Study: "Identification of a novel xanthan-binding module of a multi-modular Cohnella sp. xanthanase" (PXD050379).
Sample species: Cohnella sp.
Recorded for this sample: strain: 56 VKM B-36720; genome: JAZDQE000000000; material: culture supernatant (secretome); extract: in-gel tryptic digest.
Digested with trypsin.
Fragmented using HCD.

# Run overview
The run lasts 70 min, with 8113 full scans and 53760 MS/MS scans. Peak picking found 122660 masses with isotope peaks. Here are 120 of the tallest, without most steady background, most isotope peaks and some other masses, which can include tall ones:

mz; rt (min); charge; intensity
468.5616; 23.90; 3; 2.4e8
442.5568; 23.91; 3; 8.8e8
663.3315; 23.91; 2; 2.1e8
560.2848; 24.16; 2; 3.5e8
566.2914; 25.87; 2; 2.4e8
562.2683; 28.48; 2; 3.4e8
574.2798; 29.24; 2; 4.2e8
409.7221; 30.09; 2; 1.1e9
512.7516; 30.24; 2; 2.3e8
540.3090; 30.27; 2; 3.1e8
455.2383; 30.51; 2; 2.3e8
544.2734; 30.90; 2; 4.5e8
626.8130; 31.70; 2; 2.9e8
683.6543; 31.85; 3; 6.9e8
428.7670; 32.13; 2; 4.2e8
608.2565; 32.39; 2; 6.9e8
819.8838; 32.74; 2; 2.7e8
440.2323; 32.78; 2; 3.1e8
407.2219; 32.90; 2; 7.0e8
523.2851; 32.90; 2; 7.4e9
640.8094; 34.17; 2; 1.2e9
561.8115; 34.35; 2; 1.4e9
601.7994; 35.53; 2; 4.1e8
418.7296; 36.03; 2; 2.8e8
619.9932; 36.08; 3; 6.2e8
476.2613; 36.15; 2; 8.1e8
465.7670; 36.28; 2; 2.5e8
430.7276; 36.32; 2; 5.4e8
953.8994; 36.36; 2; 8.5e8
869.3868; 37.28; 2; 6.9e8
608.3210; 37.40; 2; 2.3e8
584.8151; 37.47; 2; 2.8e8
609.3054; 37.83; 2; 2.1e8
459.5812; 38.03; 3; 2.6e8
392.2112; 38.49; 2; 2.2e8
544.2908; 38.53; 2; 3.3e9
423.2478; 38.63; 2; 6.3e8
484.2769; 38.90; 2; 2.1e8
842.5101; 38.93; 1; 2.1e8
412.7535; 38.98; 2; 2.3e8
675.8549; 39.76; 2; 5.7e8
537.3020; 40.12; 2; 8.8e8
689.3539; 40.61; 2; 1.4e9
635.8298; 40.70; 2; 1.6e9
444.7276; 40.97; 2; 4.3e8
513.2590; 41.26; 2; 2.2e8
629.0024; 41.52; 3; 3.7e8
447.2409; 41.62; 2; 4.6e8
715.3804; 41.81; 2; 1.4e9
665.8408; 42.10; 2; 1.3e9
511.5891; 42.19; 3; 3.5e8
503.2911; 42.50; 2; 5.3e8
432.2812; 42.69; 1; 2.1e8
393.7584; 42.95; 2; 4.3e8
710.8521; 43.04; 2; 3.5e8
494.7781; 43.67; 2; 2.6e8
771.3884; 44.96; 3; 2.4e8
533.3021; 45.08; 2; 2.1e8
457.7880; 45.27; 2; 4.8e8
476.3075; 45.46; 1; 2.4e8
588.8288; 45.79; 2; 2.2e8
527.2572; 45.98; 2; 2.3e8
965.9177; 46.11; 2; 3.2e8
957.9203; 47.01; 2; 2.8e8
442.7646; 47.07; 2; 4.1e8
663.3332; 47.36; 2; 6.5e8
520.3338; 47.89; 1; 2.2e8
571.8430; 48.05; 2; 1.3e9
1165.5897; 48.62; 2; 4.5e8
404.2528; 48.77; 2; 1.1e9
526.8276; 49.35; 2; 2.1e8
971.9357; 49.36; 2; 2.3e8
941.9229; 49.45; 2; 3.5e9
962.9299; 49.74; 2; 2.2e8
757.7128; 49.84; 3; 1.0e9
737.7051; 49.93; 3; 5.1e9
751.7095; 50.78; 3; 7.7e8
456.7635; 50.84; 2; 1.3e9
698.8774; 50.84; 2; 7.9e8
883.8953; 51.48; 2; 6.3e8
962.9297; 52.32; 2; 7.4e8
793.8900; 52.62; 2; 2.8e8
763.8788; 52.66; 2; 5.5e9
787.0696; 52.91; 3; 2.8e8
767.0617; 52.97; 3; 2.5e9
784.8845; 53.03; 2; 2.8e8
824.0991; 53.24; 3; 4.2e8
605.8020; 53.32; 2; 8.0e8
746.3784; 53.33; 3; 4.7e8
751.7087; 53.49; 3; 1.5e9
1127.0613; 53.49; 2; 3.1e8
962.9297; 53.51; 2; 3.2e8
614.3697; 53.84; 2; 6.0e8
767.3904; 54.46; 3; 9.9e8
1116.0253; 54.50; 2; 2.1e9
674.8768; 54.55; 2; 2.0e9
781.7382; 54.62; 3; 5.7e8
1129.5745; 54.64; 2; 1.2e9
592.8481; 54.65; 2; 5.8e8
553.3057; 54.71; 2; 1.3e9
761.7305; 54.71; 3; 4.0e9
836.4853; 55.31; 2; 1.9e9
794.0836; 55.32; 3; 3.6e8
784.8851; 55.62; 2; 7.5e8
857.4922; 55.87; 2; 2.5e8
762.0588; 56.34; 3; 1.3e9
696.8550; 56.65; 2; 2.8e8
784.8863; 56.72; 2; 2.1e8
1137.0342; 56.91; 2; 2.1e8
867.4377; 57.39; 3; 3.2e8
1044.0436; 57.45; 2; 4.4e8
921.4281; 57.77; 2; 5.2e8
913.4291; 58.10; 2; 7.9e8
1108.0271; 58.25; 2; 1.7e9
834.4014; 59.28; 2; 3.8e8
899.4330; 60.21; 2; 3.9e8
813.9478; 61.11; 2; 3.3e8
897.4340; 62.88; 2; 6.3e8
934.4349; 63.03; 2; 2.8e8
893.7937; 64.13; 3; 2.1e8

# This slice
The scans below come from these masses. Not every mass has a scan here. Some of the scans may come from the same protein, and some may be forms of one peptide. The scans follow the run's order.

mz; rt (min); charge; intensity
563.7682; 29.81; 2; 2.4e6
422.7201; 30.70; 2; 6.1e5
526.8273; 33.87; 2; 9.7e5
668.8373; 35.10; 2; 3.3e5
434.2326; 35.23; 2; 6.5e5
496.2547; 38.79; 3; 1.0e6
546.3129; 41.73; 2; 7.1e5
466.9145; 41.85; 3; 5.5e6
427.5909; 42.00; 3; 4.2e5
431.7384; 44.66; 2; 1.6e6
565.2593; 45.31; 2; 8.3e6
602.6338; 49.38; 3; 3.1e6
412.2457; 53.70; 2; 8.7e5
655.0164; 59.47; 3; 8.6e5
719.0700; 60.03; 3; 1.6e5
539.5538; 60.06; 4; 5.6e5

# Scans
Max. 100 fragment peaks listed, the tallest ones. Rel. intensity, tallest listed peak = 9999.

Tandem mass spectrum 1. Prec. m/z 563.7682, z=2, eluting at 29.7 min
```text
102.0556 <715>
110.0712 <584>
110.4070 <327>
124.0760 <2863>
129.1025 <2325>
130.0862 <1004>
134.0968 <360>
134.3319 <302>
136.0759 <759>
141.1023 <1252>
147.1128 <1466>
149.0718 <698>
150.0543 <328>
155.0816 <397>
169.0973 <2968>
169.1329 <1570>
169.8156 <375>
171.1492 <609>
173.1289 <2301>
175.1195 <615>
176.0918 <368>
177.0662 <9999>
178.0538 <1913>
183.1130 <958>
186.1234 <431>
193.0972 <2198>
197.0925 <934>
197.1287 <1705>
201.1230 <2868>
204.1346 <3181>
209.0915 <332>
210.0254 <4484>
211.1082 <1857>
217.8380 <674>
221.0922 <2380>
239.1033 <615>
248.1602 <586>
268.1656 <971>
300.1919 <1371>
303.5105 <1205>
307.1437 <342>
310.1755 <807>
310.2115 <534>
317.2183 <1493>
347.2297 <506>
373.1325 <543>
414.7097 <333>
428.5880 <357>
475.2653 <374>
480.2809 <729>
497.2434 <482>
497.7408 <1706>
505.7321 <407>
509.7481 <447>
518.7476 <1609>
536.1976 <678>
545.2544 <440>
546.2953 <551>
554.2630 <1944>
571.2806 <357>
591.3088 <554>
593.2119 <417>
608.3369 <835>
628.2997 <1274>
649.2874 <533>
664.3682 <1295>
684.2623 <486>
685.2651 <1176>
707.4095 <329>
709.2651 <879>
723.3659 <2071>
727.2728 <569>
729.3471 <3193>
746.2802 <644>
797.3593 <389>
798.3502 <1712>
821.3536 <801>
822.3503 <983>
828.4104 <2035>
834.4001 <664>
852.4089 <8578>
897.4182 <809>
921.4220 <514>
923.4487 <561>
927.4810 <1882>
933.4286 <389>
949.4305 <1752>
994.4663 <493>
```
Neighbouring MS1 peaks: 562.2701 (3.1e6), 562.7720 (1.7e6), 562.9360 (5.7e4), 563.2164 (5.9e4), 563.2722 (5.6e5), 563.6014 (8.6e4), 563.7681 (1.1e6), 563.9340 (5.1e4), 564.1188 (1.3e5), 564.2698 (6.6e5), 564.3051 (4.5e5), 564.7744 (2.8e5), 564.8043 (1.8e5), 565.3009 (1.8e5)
Peptide call: no confident match

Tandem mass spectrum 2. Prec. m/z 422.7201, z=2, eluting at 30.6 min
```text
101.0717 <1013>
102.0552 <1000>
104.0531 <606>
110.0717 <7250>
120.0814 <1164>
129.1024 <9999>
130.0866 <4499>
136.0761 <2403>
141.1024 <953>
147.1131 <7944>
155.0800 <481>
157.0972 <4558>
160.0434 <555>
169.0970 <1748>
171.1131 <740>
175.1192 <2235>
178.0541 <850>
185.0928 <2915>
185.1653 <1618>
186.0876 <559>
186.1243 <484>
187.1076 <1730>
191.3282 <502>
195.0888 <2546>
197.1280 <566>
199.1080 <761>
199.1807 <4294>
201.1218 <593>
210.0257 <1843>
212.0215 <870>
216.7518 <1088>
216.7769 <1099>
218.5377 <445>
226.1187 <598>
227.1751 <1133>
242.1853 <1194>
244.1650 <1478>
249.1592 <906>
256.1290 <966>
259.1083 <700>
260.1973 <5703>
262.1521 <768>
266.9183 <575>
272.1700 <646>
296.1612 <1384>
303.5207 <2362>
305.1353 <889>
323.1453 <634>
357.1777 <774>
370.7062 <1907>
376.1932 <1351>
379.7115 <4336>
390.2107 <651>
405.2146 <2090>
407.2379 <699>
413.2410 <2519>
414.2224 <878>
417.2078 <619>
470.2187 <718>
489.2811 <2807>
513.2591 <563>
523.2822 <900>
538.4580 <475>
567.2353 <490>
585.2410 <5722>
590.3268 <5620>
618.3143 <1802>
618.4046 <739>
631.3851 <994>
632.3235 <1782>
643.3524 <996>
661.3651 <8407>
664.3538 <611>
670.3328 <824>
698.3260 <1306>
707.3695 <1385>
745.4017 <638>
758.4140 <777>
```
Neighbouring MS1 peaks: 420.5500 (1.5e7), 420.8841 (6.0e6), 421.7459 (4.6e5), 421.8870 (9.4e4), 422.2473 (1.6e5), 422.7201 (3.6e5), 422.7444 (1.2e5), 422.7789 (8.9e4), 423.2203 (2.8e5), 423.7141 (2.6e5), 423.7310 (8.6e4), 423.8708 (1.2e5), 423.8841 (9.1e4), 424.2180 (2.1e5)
Peptide call: HGQFDLK
Match probability: 0.85
Competing matches: nothing close
Interpreted peaks:
immonium Q: 101.0717
immonium H: 110.0717
immonium F: 120.0814
y1-H2O: 129.1024
y1-NH3: 130.0866
y1: 147.1131
b2: 195.0888
y2-H2O: 242.1853
y2: 260.1973
b3-H2O: 305.1353
b3: 323.1453
b4: 470.2187
b5-H2O: 567.2353
b5: 585.2410
a6: 670.3328
b6: 698.3260
y6: 707.3695

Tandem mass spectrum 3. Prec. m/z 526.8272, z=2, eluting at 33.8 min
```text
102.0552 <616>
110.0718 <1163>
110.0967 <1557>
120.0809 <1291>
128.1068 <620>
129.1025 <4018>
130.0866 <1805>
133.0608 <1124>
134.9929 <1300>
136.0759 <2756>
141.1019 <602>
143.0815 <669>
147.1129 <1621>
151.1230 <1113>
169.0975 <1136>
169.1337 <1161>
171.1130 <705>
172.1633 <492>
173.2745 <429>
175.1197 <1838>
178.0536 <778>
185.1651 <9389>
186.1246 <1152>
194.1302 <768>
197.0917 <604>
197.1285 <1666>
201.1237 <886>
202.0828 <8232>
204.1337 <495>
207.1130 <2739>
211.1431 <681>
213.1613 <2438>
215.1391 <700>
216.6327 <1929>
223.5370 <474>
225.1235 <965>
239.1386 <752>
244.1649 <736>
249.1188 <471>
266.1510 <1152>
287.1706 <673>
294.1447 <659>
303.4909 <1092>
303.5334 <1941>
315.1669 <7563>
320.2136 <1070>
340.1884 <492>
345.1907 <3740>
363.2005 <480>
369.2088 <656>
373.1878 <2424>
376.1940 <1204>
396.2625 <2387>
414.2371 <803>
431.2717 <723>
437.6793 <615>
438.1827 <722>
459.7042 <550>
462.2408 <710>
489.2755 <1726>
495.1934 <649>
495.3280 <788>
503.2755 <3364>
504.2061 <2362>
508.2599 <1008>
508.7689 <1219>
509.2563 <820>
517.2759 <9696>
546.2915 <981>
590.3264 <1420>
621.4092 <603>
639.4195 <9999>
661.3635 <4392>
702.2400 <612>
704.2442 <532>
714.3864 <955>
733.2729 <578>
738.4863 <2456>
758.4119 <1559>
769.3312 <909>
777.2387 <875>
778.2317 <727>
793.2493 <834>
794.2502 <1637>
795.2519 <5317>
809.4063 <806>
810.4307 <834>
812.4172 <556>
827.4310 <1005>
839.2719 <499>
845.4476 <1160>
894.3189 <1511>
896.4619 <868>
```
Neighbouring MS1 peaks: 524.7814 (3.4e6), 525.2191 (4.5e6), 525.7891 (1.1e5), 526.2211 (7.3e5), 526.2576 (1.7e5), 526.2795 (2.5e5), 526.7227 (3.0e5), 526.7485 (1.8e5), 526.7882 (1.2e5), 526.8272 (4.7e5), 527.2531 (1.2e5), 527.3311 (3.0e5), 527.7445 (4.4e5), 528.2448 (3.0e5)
Peptide call: SNIVPIGKPK
Match probability: 0.95
Competing matches: nothing close
Interpreted peaks:
y1-H2O: 129.1025
y1-NH3: 130.0866
y1: 147.1129
b2: 202.0828
y2: 244.1649
a3: 287.1706
b3: 315.1669
y6 2+: 320.2136
PIGK internal: 396.2625
b4: 414.2371
y6: 639.4195
y7: 738.4863

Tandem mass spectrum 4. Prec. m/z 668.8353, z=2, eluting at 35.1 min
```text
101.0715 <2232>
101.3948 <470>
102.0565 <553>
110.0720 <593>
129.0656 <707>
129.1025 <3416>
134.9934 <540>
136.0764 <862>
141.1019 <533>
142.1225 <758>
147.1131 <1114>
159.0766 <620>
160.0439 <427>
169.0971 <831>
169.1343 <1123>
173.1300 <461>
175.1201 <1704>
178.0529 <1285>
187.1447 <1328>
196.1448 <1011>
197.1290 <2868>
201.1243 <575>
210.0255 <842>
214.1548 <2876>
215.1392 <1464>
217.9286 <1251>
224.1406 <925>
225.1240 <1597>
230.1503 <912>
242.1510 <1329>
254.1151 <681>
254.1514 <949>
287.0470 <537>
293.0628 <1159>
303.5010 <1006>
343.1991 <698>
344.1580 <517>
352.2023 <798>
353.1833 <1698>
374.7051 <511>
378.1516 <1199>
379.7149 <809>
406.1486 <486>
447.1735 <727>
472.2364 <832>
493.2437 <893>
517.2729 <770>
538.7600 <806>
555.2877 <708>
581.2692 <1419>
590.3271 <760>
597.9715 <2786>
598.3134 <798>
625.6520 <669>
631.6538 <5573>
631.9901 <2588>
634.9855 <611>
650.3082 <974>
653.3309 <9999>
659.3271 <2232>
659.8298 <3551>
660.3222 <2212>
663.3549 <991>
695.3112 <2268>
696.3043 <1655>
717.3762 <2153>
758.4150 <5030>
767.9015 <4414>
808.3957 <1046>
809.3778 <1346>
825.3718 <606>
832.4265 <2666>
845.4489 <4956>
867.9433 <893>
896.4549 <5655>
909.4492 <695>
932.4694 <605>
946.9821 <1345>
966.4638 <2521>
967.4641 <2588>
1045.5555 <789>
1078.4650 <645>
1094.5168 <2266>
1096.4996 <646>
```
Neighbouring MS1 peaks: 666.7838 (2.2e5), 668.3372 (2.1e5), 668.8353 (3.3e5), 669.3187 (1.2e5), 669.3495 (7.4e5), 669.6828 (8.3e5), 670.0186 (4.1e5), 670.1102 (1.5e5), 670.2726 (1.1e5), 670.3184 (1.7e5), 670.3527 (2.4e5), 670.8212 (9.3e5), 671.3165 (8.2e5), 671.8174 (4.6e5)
Peptide call: QIQGTINGYGER at M+1
Match probability: 0.99
Competing matches: nothing close
Interpreted peaks:
a1: 101.0715
immonium E: 102.0565
immonium Y: 136.0764
y1: 175.1201
a2: 214.1548
b2-H2O: 224.1406
b2-NH3: 225.1240
b2: 242.1510
y3-NH3: 344.1580
b3-H2O: 352.2023
b3-NH3: 353.1833
y10-H2O 2+: 538.7600
y5: 581.2692
p-H2O 2+: 659.3271
p-NH3 2+: 659.8298
y6: 695.3112
y7: 808.3957
y8: 909.4492
y9: 966.4638
y9 13C: 967.4641
y10: 1094.5168

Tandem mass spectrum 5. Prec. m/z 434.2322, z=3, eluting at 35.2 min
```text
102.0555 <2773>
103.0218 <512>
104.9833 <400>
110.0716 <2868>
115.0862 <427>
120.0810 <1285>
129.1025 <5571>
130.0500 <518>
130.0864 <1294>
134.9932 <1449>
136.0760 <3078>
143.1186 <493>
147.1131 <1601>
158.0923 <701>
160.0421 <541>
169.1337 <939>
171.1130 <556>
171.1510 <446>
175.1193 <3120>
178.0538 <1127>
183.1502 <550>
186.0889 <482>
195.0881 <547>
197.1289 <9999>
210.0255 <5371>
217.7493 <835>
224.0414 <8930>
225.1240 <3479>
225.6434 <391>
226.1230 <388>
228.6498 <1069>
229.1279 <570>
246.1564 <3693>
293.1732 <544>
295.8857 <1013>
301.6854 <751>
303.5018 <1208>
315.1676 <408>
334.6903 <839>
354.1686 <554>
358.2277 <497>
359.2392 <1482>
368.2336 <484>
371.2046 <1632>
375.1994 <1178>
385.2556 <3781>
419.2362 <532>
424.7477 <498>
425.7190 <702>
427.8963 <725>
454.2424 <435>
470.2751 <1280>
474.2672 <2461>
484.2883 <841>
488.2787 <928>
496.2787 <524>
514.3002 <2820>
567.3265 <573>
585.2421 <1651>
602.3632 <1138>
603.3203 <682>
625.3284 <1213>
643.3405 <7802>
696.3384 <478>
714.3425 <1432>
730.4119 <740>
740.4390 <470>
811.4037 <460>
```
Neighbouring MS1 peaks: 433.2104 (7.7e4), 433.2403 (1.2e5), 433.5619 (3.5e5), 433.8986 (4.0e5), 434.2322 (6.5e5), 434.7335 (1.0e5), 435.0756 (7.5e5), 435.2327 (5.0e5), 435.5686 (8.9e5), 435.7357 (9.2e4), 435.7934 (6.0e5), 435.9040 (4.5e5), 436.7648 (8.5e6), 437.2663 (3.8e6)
Peptide call: HGQFDLKVEAR at M+1
Match probability: 0.99
Competing matches: nothing close
Interpreted peaks:
immonium E: 102.0555
immonium H: 110.0716
immonium F: 120.0810
y1-NH3: 158.0923
y1: 175.1193
b2: 195.0881
y2-NH3: 229.1279
y2: 246.1564
y5-NH3 2+: 293.1732
y5 2+: 301.6854
y6 2+: 358.2277
y3: 375.1994
p-H2O 3+: 427.8963
b8-H2O 2+: 454.2424
y4: 474.2672
b5: 585.2421
y5: 602.3632

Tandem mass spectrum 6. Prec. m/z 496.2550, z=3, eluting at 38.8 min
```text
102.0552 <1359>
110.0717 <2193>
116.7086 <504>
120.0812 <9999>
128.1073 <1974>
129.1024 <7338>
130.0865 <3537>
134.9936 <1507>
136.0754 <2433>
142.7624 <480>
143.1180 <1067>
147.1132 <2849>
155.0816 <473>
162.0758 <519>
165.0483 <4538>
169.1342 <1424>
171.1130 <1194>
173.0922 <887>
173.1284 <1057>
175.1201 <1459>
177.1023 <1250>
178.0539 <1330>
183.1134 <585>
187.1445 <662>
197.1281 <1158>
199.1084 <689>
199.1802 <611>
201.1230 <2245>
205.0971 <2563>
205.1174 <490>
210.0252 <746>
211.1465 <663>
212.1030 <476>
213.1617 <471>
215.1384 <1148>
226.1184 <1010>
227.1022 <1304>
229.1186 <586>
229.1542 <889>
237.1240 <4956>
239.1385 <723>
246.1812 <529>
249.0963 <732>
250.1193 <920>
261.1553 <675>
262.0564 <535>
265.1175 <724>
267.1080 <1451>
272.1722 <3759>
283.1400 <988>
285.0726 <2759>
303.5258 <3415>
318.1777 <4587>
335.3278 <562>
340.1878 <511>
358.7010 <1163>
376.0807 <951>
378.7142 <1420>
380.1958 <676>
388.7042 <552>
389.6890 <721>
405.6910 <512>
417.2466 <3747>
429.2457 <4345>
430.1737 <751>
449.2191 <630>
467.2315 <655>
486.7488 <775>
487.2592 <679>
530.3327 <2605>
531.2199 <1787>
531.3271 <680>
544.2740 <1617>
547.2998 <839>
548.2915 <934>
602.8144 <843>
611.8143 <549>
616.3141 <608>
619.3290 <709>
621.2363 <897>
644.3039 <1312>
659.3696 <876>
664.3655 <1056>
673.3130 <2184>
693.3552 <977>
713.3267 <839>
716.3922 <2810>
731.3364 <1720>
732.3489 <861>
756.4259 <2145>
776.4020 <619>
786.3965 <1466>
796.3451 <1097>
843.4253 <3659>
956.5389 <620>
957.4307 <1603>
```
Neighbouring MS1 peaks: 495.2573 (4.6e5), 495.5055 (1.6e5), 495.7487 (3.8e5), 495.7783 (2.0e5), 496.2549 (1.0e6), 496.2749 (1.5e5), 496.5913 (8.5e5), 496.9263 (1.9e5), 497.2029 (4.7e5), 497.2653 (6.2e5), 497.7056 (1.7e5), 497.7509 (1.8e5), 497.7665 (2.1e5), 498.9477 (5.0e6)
Peptide call: no reliable match

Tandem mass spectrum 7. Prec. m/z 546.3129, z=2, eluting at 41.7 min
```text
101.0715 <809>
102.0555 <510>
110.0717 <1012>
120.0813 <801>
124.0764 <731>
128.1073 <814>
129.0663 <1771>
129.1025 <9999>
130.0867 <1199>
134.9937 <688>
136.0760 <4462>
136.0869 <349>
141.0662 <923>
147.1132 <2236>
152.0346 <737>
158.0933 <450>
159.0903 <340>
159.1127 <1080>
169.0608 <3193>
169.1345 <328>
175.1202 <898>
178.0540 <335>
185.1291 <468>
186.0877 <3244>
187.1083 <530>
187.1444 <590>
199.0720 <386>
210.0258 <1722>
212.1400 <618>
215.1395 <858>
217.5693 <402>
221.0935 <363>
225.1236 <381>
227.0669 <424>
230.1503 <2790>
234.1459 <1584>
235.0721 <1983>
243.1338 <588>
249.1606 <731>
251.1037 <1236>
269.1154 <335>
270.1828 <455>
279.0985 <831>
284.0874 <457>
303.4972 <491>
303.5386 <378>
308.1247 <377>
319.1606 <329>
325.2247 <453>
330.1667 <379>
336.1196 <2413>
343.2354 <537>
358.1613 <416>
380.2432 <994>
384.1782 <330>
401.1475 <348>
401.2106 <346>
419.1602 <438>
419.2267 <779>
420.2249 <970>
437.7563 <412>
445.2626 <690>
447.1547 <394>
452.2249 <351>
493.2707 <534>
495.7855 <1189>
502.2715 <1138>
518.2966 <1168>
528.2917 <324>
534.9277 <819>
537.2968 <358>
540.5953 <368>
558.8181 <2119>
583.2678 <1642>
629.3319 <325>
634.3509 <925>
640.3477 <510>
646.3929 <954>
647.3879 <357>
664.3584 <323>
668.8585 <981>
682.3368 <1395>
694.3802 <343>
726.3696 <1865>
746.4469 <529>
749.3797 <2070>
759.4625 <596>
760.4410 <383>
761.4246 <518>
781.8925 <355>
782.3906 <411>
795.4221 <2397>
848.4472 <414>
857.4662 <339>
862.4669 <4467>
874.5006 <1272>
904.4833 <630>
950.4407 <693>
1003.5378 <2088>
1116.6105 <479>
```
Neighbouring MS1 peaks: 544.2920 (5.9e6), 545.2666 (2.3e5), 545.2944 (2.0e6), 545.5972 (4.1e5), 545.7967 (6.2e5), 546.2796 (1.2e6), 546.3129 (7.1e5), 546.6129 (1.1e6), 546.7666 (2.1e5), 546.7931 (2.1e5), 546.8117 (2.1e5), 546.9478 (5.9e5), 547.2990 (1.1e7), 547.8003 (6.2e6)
Peptide call: TKIDTLWSK
Match probability: 0.90
Competing matches: nothing close
Interpreted peaks:
y1-H2O: 129.1025
y1-NH3: 130.0867
y1: 147.1132
immonium W: 159.0903
b2-H2O: 212.1400
b2: 230.1503
y2: 234.1459
b3-H2O: 325.2247
b3: 343.2354
y3: 420.2249
y8 2+: 495.7855
p-H2O 2+: 537.2968
y5: 634.3509
y6: 749.3797
y7: 862.4669

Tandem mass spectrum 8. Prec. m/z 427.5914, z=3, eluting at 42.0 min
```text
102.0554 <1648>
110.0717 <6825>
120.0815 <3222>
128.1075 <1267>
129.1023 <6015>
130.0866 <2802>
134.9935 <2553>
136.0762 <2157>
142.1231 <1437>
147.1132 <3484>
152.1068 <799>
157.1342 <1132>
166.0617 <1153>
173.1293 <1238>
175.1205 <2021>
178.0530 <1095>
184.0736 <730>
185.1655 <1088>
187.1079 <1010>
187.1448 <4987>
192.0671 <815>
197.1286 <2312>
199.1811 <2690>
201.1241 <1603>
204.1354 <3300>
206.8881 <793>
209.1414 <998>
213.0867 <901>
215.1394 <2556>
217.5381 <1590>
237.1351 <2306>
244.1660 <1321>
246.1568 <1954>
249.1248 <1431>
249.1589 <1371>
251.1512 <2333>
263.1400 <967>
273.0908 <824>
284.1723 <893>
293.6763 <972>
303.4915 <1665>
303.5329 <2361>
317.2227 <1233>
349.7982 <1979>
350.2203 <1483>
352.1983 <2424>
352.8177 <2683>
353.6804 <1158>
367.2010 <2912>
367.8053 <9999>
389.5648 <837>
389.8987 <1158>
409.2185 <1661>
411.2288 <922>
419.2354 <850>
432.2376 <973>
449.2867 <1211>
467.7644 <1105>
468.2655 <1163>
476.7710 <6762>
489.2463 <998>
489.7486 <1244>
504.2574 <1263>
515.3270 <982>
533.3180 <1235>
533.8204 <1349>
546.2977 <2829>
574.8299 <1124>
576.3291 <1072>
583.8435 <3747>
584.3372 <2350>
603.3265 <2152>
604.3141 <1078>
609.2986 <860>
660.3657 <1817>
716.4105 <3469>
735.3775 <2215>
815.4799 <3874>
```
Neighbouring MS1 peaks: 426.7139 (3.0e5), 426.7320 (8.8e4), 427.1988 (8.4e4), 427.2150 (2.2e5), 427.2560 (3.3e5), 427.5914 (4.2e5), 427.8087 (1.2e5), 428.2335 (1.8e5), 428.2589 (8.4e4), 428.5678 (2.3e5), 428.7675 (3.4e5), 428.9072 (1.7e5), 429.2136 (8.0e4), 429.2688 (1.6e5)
Peptide call: ITLHVIVHYGK at M+1
Match probability: 0.99
Competing matches: nothing close
Interpreted peaks:
immonium H: 110.0717
y1-H2O: 129.1023
y1-NH3: 130.0866
immonium Y: 136.0762
y1: 147.1132
y2-NH3: 187.1079
a2: 187.1448
b2-H2O: 197.1286
y2: 204.1354
b2: 215.1394
LHV internal: 350.2203
TLH internal: 352.1983
y3: 367.2010
y10 3+: 389.5648
y10 3+ 13C: 389.8987
HVIV internal: 449.2867
y8 2+: 476.7710
y4: 504.2574
y9 2+: 533.3180
y9 2+ 13C: 533.8204
y10-H2O 2+: 574.8299
y10 2+: 583.8435
y5: 603.3265
y6: 716.4105
y7: 815.4799

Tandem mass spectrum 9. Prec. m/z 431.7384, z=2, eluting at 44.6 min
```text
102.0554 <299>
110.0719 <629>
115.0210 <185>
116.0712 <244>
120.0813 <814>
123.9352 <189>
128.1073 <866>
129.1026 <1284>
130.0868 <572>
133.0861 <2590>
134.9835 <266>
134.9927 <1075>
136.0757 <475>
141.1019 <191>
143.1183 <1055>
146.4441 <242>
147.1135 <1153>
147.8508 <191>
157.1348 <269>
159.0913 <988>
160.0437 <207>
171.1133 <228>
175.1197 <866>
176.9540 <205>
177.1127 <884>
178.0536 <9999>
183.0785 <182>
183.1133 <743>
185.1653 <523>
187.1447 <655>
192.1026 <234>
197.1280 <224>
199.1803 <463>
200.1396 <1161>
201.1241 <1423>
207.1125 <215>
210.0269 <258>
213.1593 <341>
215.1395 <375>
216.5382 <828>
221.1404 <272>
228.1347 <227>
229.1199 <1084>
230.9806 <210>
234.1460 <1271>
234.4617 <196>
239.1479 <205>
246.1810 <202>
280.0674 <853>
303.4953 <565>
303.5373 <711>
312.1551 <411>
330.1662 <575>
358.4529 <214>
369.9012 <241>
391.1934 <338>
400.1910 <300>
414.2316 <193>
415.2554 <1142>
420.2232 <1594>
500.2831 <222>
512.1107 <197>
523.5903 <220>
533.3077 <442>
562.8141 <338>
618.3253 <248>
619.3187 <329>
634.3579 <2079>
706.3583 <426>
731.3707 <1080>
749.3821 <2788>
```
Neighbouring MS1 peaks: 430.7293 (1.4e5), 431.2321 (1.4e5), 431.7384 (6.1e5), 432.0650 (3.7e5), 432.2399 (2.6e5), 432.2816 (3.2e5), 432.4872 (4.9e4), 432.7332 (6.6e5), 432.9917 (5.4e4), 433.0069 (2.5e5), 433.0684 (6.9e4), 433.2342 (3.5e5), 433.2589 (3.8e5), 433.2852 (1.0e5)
Against scan 7, the neutral mass is about 229.15 Da lighter. Recurring here: that scan's y1, y2, y3, y5 and y6.
Peptide call: IDTLWSK
Match probability: 0.99
Competing matches: nothing close
Interpreted peaks:
y1-H2O: 129.1026
y1-NH3: 130.0868
y1: 147.1135
immonium W: 159.0913
a2: 201.1241
b2: 229.1199
y2: 234.1460
b3-H2O: 312.1551
b3: 330.1662
y3: 420.2232
y4: 533.3077
y5: 634.3579
y6-H2O: 731.3707
y6: 749.3821

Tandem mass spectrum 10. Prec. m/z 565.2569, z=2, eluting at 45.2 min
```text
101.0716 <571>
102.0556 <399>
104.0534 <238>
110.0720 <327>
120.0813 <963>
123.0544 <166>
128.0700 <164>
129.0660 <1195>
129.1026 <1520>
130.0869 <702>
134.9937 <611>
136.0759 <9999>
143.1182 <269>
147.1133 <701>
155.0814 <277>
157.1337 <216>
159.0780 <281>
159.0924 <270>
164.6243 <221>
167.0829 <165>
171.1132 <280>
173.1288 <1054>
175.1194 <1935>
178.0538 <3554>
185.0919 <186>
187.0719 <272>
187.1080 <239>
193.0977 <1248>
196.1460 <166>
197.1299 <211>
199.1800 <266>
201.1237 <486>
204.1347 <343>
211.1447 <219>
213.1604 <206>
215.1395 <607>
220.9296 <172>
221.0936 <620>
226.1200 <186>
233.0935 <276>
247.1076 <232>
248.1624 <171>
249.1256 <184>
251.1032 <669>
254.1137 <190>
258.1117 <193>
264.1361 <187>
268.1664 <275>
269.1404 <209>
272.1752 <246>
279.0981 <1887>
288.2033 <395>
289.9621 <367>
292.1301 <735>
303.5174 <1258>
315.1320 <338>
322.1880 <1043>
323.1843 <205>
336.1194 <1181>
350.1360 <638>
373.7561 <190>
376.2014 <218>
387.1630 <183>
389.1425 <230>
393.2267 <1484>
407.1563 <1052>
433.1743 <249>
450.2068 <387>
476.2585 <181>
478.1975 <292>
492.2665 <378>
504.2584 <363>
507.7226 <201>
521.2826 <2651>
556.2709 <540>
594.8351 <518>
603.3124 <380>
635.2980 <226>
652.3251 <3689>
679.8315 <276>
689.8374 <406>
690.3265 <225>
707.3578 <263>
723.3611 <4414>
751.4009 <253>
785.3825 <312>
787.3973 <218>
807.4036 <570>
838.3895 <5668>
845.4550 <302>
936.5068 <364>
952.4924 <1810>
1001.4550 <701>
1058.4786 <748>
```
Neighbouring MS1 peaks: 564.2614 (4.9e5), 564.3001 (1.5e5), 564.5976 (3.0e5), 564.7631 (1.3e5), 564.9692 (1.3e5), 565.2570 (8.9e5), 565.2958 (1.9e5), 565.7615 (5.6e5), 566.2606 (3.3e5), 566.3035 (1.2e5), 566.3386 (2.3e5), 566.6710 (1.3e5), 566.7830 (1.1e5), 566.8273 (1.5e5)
Peptide call: AGYDAMQAFR
Match probability: 0.99
Competing matches: nothing close
Interpreted peaks:
a2: 101.0716
immonium M: 104.0534
immonium F: 120.0813
b2: 129.0660
immonium Y: 136.0759
DA-CO internal: 159.0780
y1: 175.1194
DA internal: 187.0719
GY-CO internal: 193.0977
GY internal: 221.0936
YD-CO internal: 251.1032
a3: 264.1361
YD internal: 279.0981
b3: 292.1301
y2: 322.1880
GYD internal: 336.1194
YDA internal: 350.1360
y3-NH3: 376.2014
b4-H2O: 389.1425
y3: 393.2267
b4: 407.1563
b5: 478.1975
y4-NH3: 504.2584
y4: 521.2826
y5-NH3: 635.2980
y5: 652.3251
y6: 723.3611
y7: 838.3895
y8: 1001.4550
y9: 1058.4786

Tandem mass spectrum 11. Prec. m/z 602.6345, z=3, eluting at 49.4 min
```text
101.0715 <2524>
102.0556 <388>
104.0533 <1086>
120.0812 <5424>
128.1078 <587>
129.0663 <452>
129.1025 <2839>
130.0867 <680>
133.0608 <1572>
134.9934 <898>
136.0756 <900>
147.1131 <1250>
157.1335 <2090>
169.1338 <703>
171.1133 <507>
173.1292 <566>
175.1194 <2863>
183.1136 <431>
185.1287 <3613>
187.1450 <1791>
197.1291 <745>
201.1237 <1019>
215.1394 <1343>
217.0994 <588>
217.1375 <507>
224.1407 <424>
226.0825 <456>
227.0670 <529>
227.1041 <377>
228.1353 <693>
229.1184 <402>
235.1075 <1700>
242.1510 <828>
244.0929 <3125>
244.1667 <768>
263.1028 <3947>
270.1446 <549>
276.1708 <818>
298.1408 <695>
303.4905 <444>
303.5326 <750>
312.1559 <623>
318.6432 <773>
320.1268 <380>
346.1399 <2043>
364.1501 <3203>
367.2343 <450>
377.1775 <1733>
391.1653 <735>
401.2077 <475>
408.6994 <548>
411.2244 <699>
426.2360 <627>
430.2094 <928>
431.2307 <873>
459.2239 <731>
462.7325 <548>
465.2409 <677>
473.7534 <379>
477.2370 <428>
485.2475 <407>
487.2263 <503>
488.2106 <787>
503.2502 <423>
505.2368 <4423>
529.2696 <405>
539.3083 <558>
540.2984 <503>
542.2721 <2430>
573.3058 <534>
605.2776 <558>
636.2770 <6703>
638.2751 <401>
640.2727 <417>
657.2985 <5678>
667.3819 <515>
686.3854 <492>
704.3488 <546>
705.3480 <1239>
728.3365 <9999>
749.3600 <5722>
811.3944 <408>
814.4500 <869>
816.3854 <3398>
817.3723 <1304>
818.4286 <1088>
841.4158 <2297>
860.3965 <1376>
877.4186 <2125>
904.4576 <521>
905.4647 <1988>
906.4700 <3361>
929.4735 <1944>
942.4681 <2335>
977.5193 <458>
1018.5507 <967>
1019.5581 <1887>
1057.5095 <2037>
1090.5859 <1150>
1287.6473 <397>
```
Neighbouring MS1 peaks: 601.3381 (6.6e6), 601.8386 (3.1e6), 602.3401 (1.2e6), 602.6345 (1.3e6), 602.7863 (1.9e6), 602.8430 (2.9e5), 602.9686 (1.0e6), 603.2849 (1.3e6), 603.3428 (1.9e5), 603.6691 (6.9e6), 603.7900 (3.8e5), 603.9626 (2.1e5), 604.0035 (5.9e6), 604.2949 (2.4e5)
Peptide call: DQFKPEALQLMQSDR
Match probability: 0.99
Competing matches: nothing close
Interpreted peaks:
immonium Q: 101.0715
immonium E: 102.0556
immonium M: 104.0533
immonium F: 120.0812
y1: 175.1194
b2-H2O: 226.0825
b2-NH3: 227.0670
b2: 244.0929
PEA internal: 298.1408
y5 2+: 318.6432
y3: 377.1775
b3: 391.1653
b7 2+: 408.6994
PEAL internal: 411.2244
KPEA internal: 426.2360
y7-H2O 2+: 430.2094
b8 2+: 465.2409
y4-H2O: 487.2263
y4-NH3: 488.2106
y4: 505.2368
b9 2+: 529.2696
y5: 636.2770
y6: 749.3600
b7: 816.3854
y7-NH3: 860.3965
y7: 877.4186
b8: 929.4735
y11: 1287.6473

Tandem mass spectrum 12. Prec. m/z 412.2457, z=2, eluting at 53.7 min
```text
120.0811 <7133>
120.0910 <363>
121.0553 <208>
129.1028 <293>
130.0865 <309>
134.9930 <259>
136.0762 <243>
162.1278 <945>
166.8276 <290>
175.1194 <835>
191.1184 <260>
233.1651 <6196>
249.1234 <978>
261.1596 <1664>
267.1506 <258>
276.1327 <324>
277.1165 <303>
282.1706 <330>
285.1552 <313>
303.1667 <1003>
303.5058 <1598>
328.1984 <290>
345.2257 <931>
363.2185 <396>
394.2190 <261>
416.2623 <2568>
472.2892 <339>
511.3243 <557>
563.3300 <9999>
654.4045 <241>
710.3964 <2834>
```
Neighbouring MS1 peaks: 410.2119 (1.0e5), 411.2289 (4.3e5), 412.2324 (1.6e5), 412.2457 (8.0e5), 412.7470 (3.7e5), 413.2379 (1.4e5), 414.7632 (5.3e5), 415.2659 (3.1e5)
Peptide call: LFFAGLR
Match probability: 0.98
Competing matches: nothing close
Interpreted peaks:
immonium F: 120.0811
y1: 175.1194
a2: 233.1651
b2: 261.1596
FAG internal: 276.1327
y5 2+: 282.1706
y3-NH3: 328.1984
y3: 345.2257
y4: 416.2623
y5: 563.3300
y6: 710.3964

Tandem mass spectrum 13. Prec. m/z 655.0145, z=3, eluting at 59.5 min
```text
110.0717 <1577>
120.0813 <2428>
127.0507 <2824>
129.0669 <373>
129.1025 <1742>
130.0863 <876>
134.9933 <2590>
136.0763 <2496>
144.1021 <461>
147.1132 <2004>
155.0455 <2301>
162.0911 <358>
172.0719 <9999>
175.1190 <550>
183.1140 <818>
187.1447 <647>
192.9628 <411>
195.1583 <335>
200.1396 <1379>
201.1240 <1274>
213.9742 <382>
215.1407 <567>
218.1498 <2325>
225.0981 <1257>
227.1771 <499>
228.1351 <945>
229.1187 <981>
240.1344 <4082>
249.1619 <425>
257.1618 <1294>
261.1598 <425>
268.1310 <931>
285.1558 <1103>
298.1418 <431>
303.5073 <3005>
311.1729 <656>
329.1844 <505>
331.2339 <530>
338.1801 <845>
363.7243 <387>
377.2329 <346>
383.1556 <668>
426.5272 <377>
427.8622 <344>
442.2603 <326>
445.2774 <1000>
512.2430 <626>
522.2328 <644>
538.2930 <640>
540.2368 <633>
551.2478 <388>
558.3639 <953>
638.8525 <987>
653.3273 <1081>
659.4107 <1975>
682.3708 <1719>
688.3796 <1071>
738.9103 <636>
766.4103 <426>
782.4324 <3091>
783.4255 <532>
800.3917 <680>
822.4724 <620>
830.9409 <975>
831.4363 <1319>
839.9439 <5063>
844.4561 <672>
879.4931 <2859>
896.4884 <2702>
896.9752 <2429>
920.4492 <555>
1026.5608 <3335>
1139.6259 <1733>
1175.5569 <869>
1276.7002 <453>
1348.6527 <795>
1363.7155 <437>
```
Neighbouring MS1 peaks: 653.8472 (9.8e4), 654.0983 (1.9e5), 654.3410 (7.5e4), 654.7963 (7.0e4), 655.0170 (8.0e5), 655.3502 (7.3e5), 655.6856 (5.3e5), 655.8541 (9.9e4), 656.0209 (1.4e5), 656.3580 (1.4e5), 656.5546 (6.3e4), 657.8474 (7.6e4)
Peptide call: GNIDSISHLFGYTINIAK
Match probability: 0.99
Competing matches: nothing close
Interpreted peaks:
immonium H: 110.0717
immonium F: 120.0813
y1-H2O: 129.1025
y1-NH3: 130.0863
immonium Y: 136.0763
y1: 147.1132
b2-NH3: 155.0455
b2: 172.0719
TI-CO internal: 187.1447
y2-H2O: 200.1396
y2-NH3: 201.1240
TI internal: 215.1407
y2: 218.1498
SH internal: 225.0981
NI internal: 228.1351
ID internal: 229.1187
a3: 257.1618
LF internal: 261.1598
b3-NH3: 268.1310
b3: 285.1558
TIN-H2O internal: 311.1729
TIN internal: 329.1844
y3: 331.2339
ISH internal: 338.1801
b4-NH3: 383.1556
y4: 445.2774
y5: 558.3639
y11 2+: 638.8525
y6: 659.4107
y12 2+: 682.3708
y13 2+: 738.9103
y14 2+: 782.4324
y7: 822.4724
y15-H2O 2+: 830.9409
y15-NH3 2+: 831.4363
y15 2+: 839.9439
y8: 879.4931
y16 2+: 896.4884
b9-NH3: 920.4492
y9: 1026.5608
y11: 1276.7002

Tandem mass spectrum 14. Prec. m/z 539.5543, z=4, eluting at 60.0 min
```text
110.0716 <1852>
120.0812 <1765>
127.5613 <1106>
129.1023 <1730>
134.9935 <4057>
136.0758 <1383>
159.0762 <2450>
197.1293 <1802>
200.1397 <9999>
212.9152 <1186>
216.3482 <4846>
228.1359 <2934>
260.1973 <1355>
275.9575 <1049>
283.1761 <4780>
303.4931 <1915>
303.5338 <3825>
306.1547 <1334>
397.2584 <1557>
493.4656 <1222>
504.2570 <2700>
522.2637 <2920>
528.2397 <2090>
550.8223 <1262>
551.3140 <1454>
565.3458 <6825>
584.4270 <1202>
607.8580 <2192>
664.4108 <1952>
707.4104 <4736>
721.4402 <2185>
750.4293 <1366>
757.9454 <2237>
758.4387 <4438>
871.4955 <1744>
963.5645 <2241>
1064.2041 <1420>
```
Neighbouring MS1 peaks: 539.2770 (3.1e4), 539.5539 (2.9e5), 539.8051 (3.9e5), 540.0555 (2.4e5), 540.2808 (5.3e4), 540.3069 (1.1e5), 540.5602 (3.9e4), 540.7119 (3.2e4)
Peptide call: NLDANITSIIHEIGVPAHIK
Match probability: 0.99
Competing matches: nothing close
Interpreted peaks:
immonium H: 110.0716
y1-H2O: 129.1023
VP internal: 197.1293
a2: 200.1397
b2: 228.1359
y2: 260.1973
y5 2+: 283.1761
PAH internal: 306.1547
y3: 397.2584
b5: 528.2397
y10 2+: 550.8223
y5: 565.3458
y6: 664.4108
y13 2+: 707.4104
y7: 721.4402
y14 2+: 757.9454
y16 2+: 871.4955
y9: 963.5645

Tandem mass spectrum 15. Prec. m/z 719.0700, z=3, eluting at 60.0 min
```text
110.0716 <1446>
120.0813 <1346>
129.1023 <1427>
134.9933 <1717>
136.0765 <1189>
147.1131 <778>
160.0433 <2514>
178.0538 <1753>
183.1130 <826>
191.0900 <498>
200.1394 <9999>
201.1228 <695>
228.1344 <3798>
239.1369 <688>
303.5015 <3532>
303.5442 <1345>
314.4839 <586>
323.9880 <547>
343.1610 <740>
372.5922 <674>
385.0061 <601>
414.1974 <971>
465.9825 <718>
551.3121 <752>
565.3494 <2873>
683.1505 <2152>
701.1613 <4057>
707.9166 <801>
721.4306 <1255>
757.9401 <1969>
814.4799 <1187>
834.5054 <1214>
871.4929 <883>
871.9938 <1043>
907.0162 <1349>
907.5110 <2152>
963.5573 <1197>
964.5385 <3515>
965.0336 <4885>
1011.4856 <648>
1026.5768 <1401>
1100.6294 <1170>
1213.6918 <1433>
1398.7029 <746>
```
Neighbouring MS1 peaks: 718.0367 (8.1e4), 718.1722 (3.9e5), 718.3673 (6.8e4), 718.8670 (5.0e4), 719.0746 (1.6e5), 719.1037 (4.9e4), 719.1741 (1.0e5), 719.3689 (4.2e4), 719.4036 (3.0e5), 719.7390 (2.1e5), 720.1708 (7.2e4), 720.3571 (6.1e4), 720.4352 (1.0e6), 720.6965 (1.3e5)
The same neutral mass as scan 14, at another charge and at about the same time. Recurring here: that scan's b2, y5, y7, y9, y14 2+ and y16 2+.
Peptide call: NLDANITSIIHEIGVPAHIK
Match probability: 0.99
Competing matches: nothing close
Interpreted peaks:
immonium H: 110.0716
y1-H2O: 129.1023
y1: 147.1131
SI-H2O internal: 183.1130
a2: 200.1394
SI internal: 201.1228
b2: 228.1344
b3: 343.1610
b4: 414.1974
y5: 565.3494
y7: 721.4306
y14 2+: 757.9401
y15 2+: 814.4799
y8: 834.5054
y16 2+: 871.4929
y16 2+ 13C: 871.9938
y17 2+: 907.0162
y17 2+ 13C: 907.5110
y9: 963.5573
y18 2+: 964.5385
y18 2+ 13C: 965.0336
y10: 1100.6294
y11: 1213.6918

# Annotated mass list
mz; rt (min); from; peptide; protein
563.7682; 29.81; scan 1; no label; -
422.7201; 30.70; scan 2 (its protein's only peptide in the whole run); HGQFDLK; hisB (rests on one peptide)
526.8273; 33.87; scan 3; SNIVPIGKPK; spo0A
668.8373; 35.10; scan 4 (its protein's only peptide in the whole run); QIQGTINGYGER at M+1; cimA (rests on one peptide)
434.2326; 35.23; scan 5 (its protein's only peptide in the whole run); HGQFDLKVEAR at M+1; hisB (rests on one peptide)
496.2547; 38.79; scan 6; no label; -
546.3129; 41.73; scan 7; TKIDTLWSK; Extracellular solute-binding protein (A0ABT6TDU5)
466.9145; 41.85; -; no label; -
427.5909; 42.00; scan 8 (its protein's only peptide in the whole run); ITLHVIVHYGK at M+1; hisB (rests on one peptide)
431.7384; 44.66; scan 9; IDTLWSK; Extracellular solute-binding protein (A0ABT6TDU5)
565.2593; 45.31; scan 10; AGYDAMQAFR; Extracellular solute-binding protein (A0ABT6TDU5)
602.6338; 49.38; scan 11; DQFKPEALQLMQSDR; Extracellular solute-binding protein (A0ABT6TDU5)
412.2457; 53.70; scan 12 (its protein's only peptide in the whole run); LFFAGLR; DNA-formamidopyrimidine glycosylase family protein (A0ABT6TFL0) (rests on one peptide)
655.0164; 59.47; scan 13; GNIDSISHLFGYTINIAK; spo0A
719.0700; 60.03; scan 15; NLDANITSIIHEIGVPAHIK; spo0A
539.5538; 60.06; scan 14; NLDANITSIIHEIGVPAHIK; spo0A

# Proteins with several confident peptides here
- Scans 2, 5 and 8: 3 peptides of Imidazoleglycerol-phosphate dehydratase (hisB, A0ABT6TPR6, Cohnella hashimotonis). These scans cover residues 56-66 and 157-167 of its 204 residues.
- Scans 3, 13, 14 and 15: 3 peptides of Stage 0 sporulation protein A homolog (spo0A, A0ABT6TEV6, Cohnella hashimotonis). These scans cover residues 149-178 and 234-251 of its 274 residues.
- Scans 7, 9, 10 and 11: 4 peptides of Extracellular solute-binding protein (KB449_06045, A0ABT6TDU5, Cohnella hashimotonis). These scans cover residues 437-451, 517-525 and 553-562 of its 578 residues.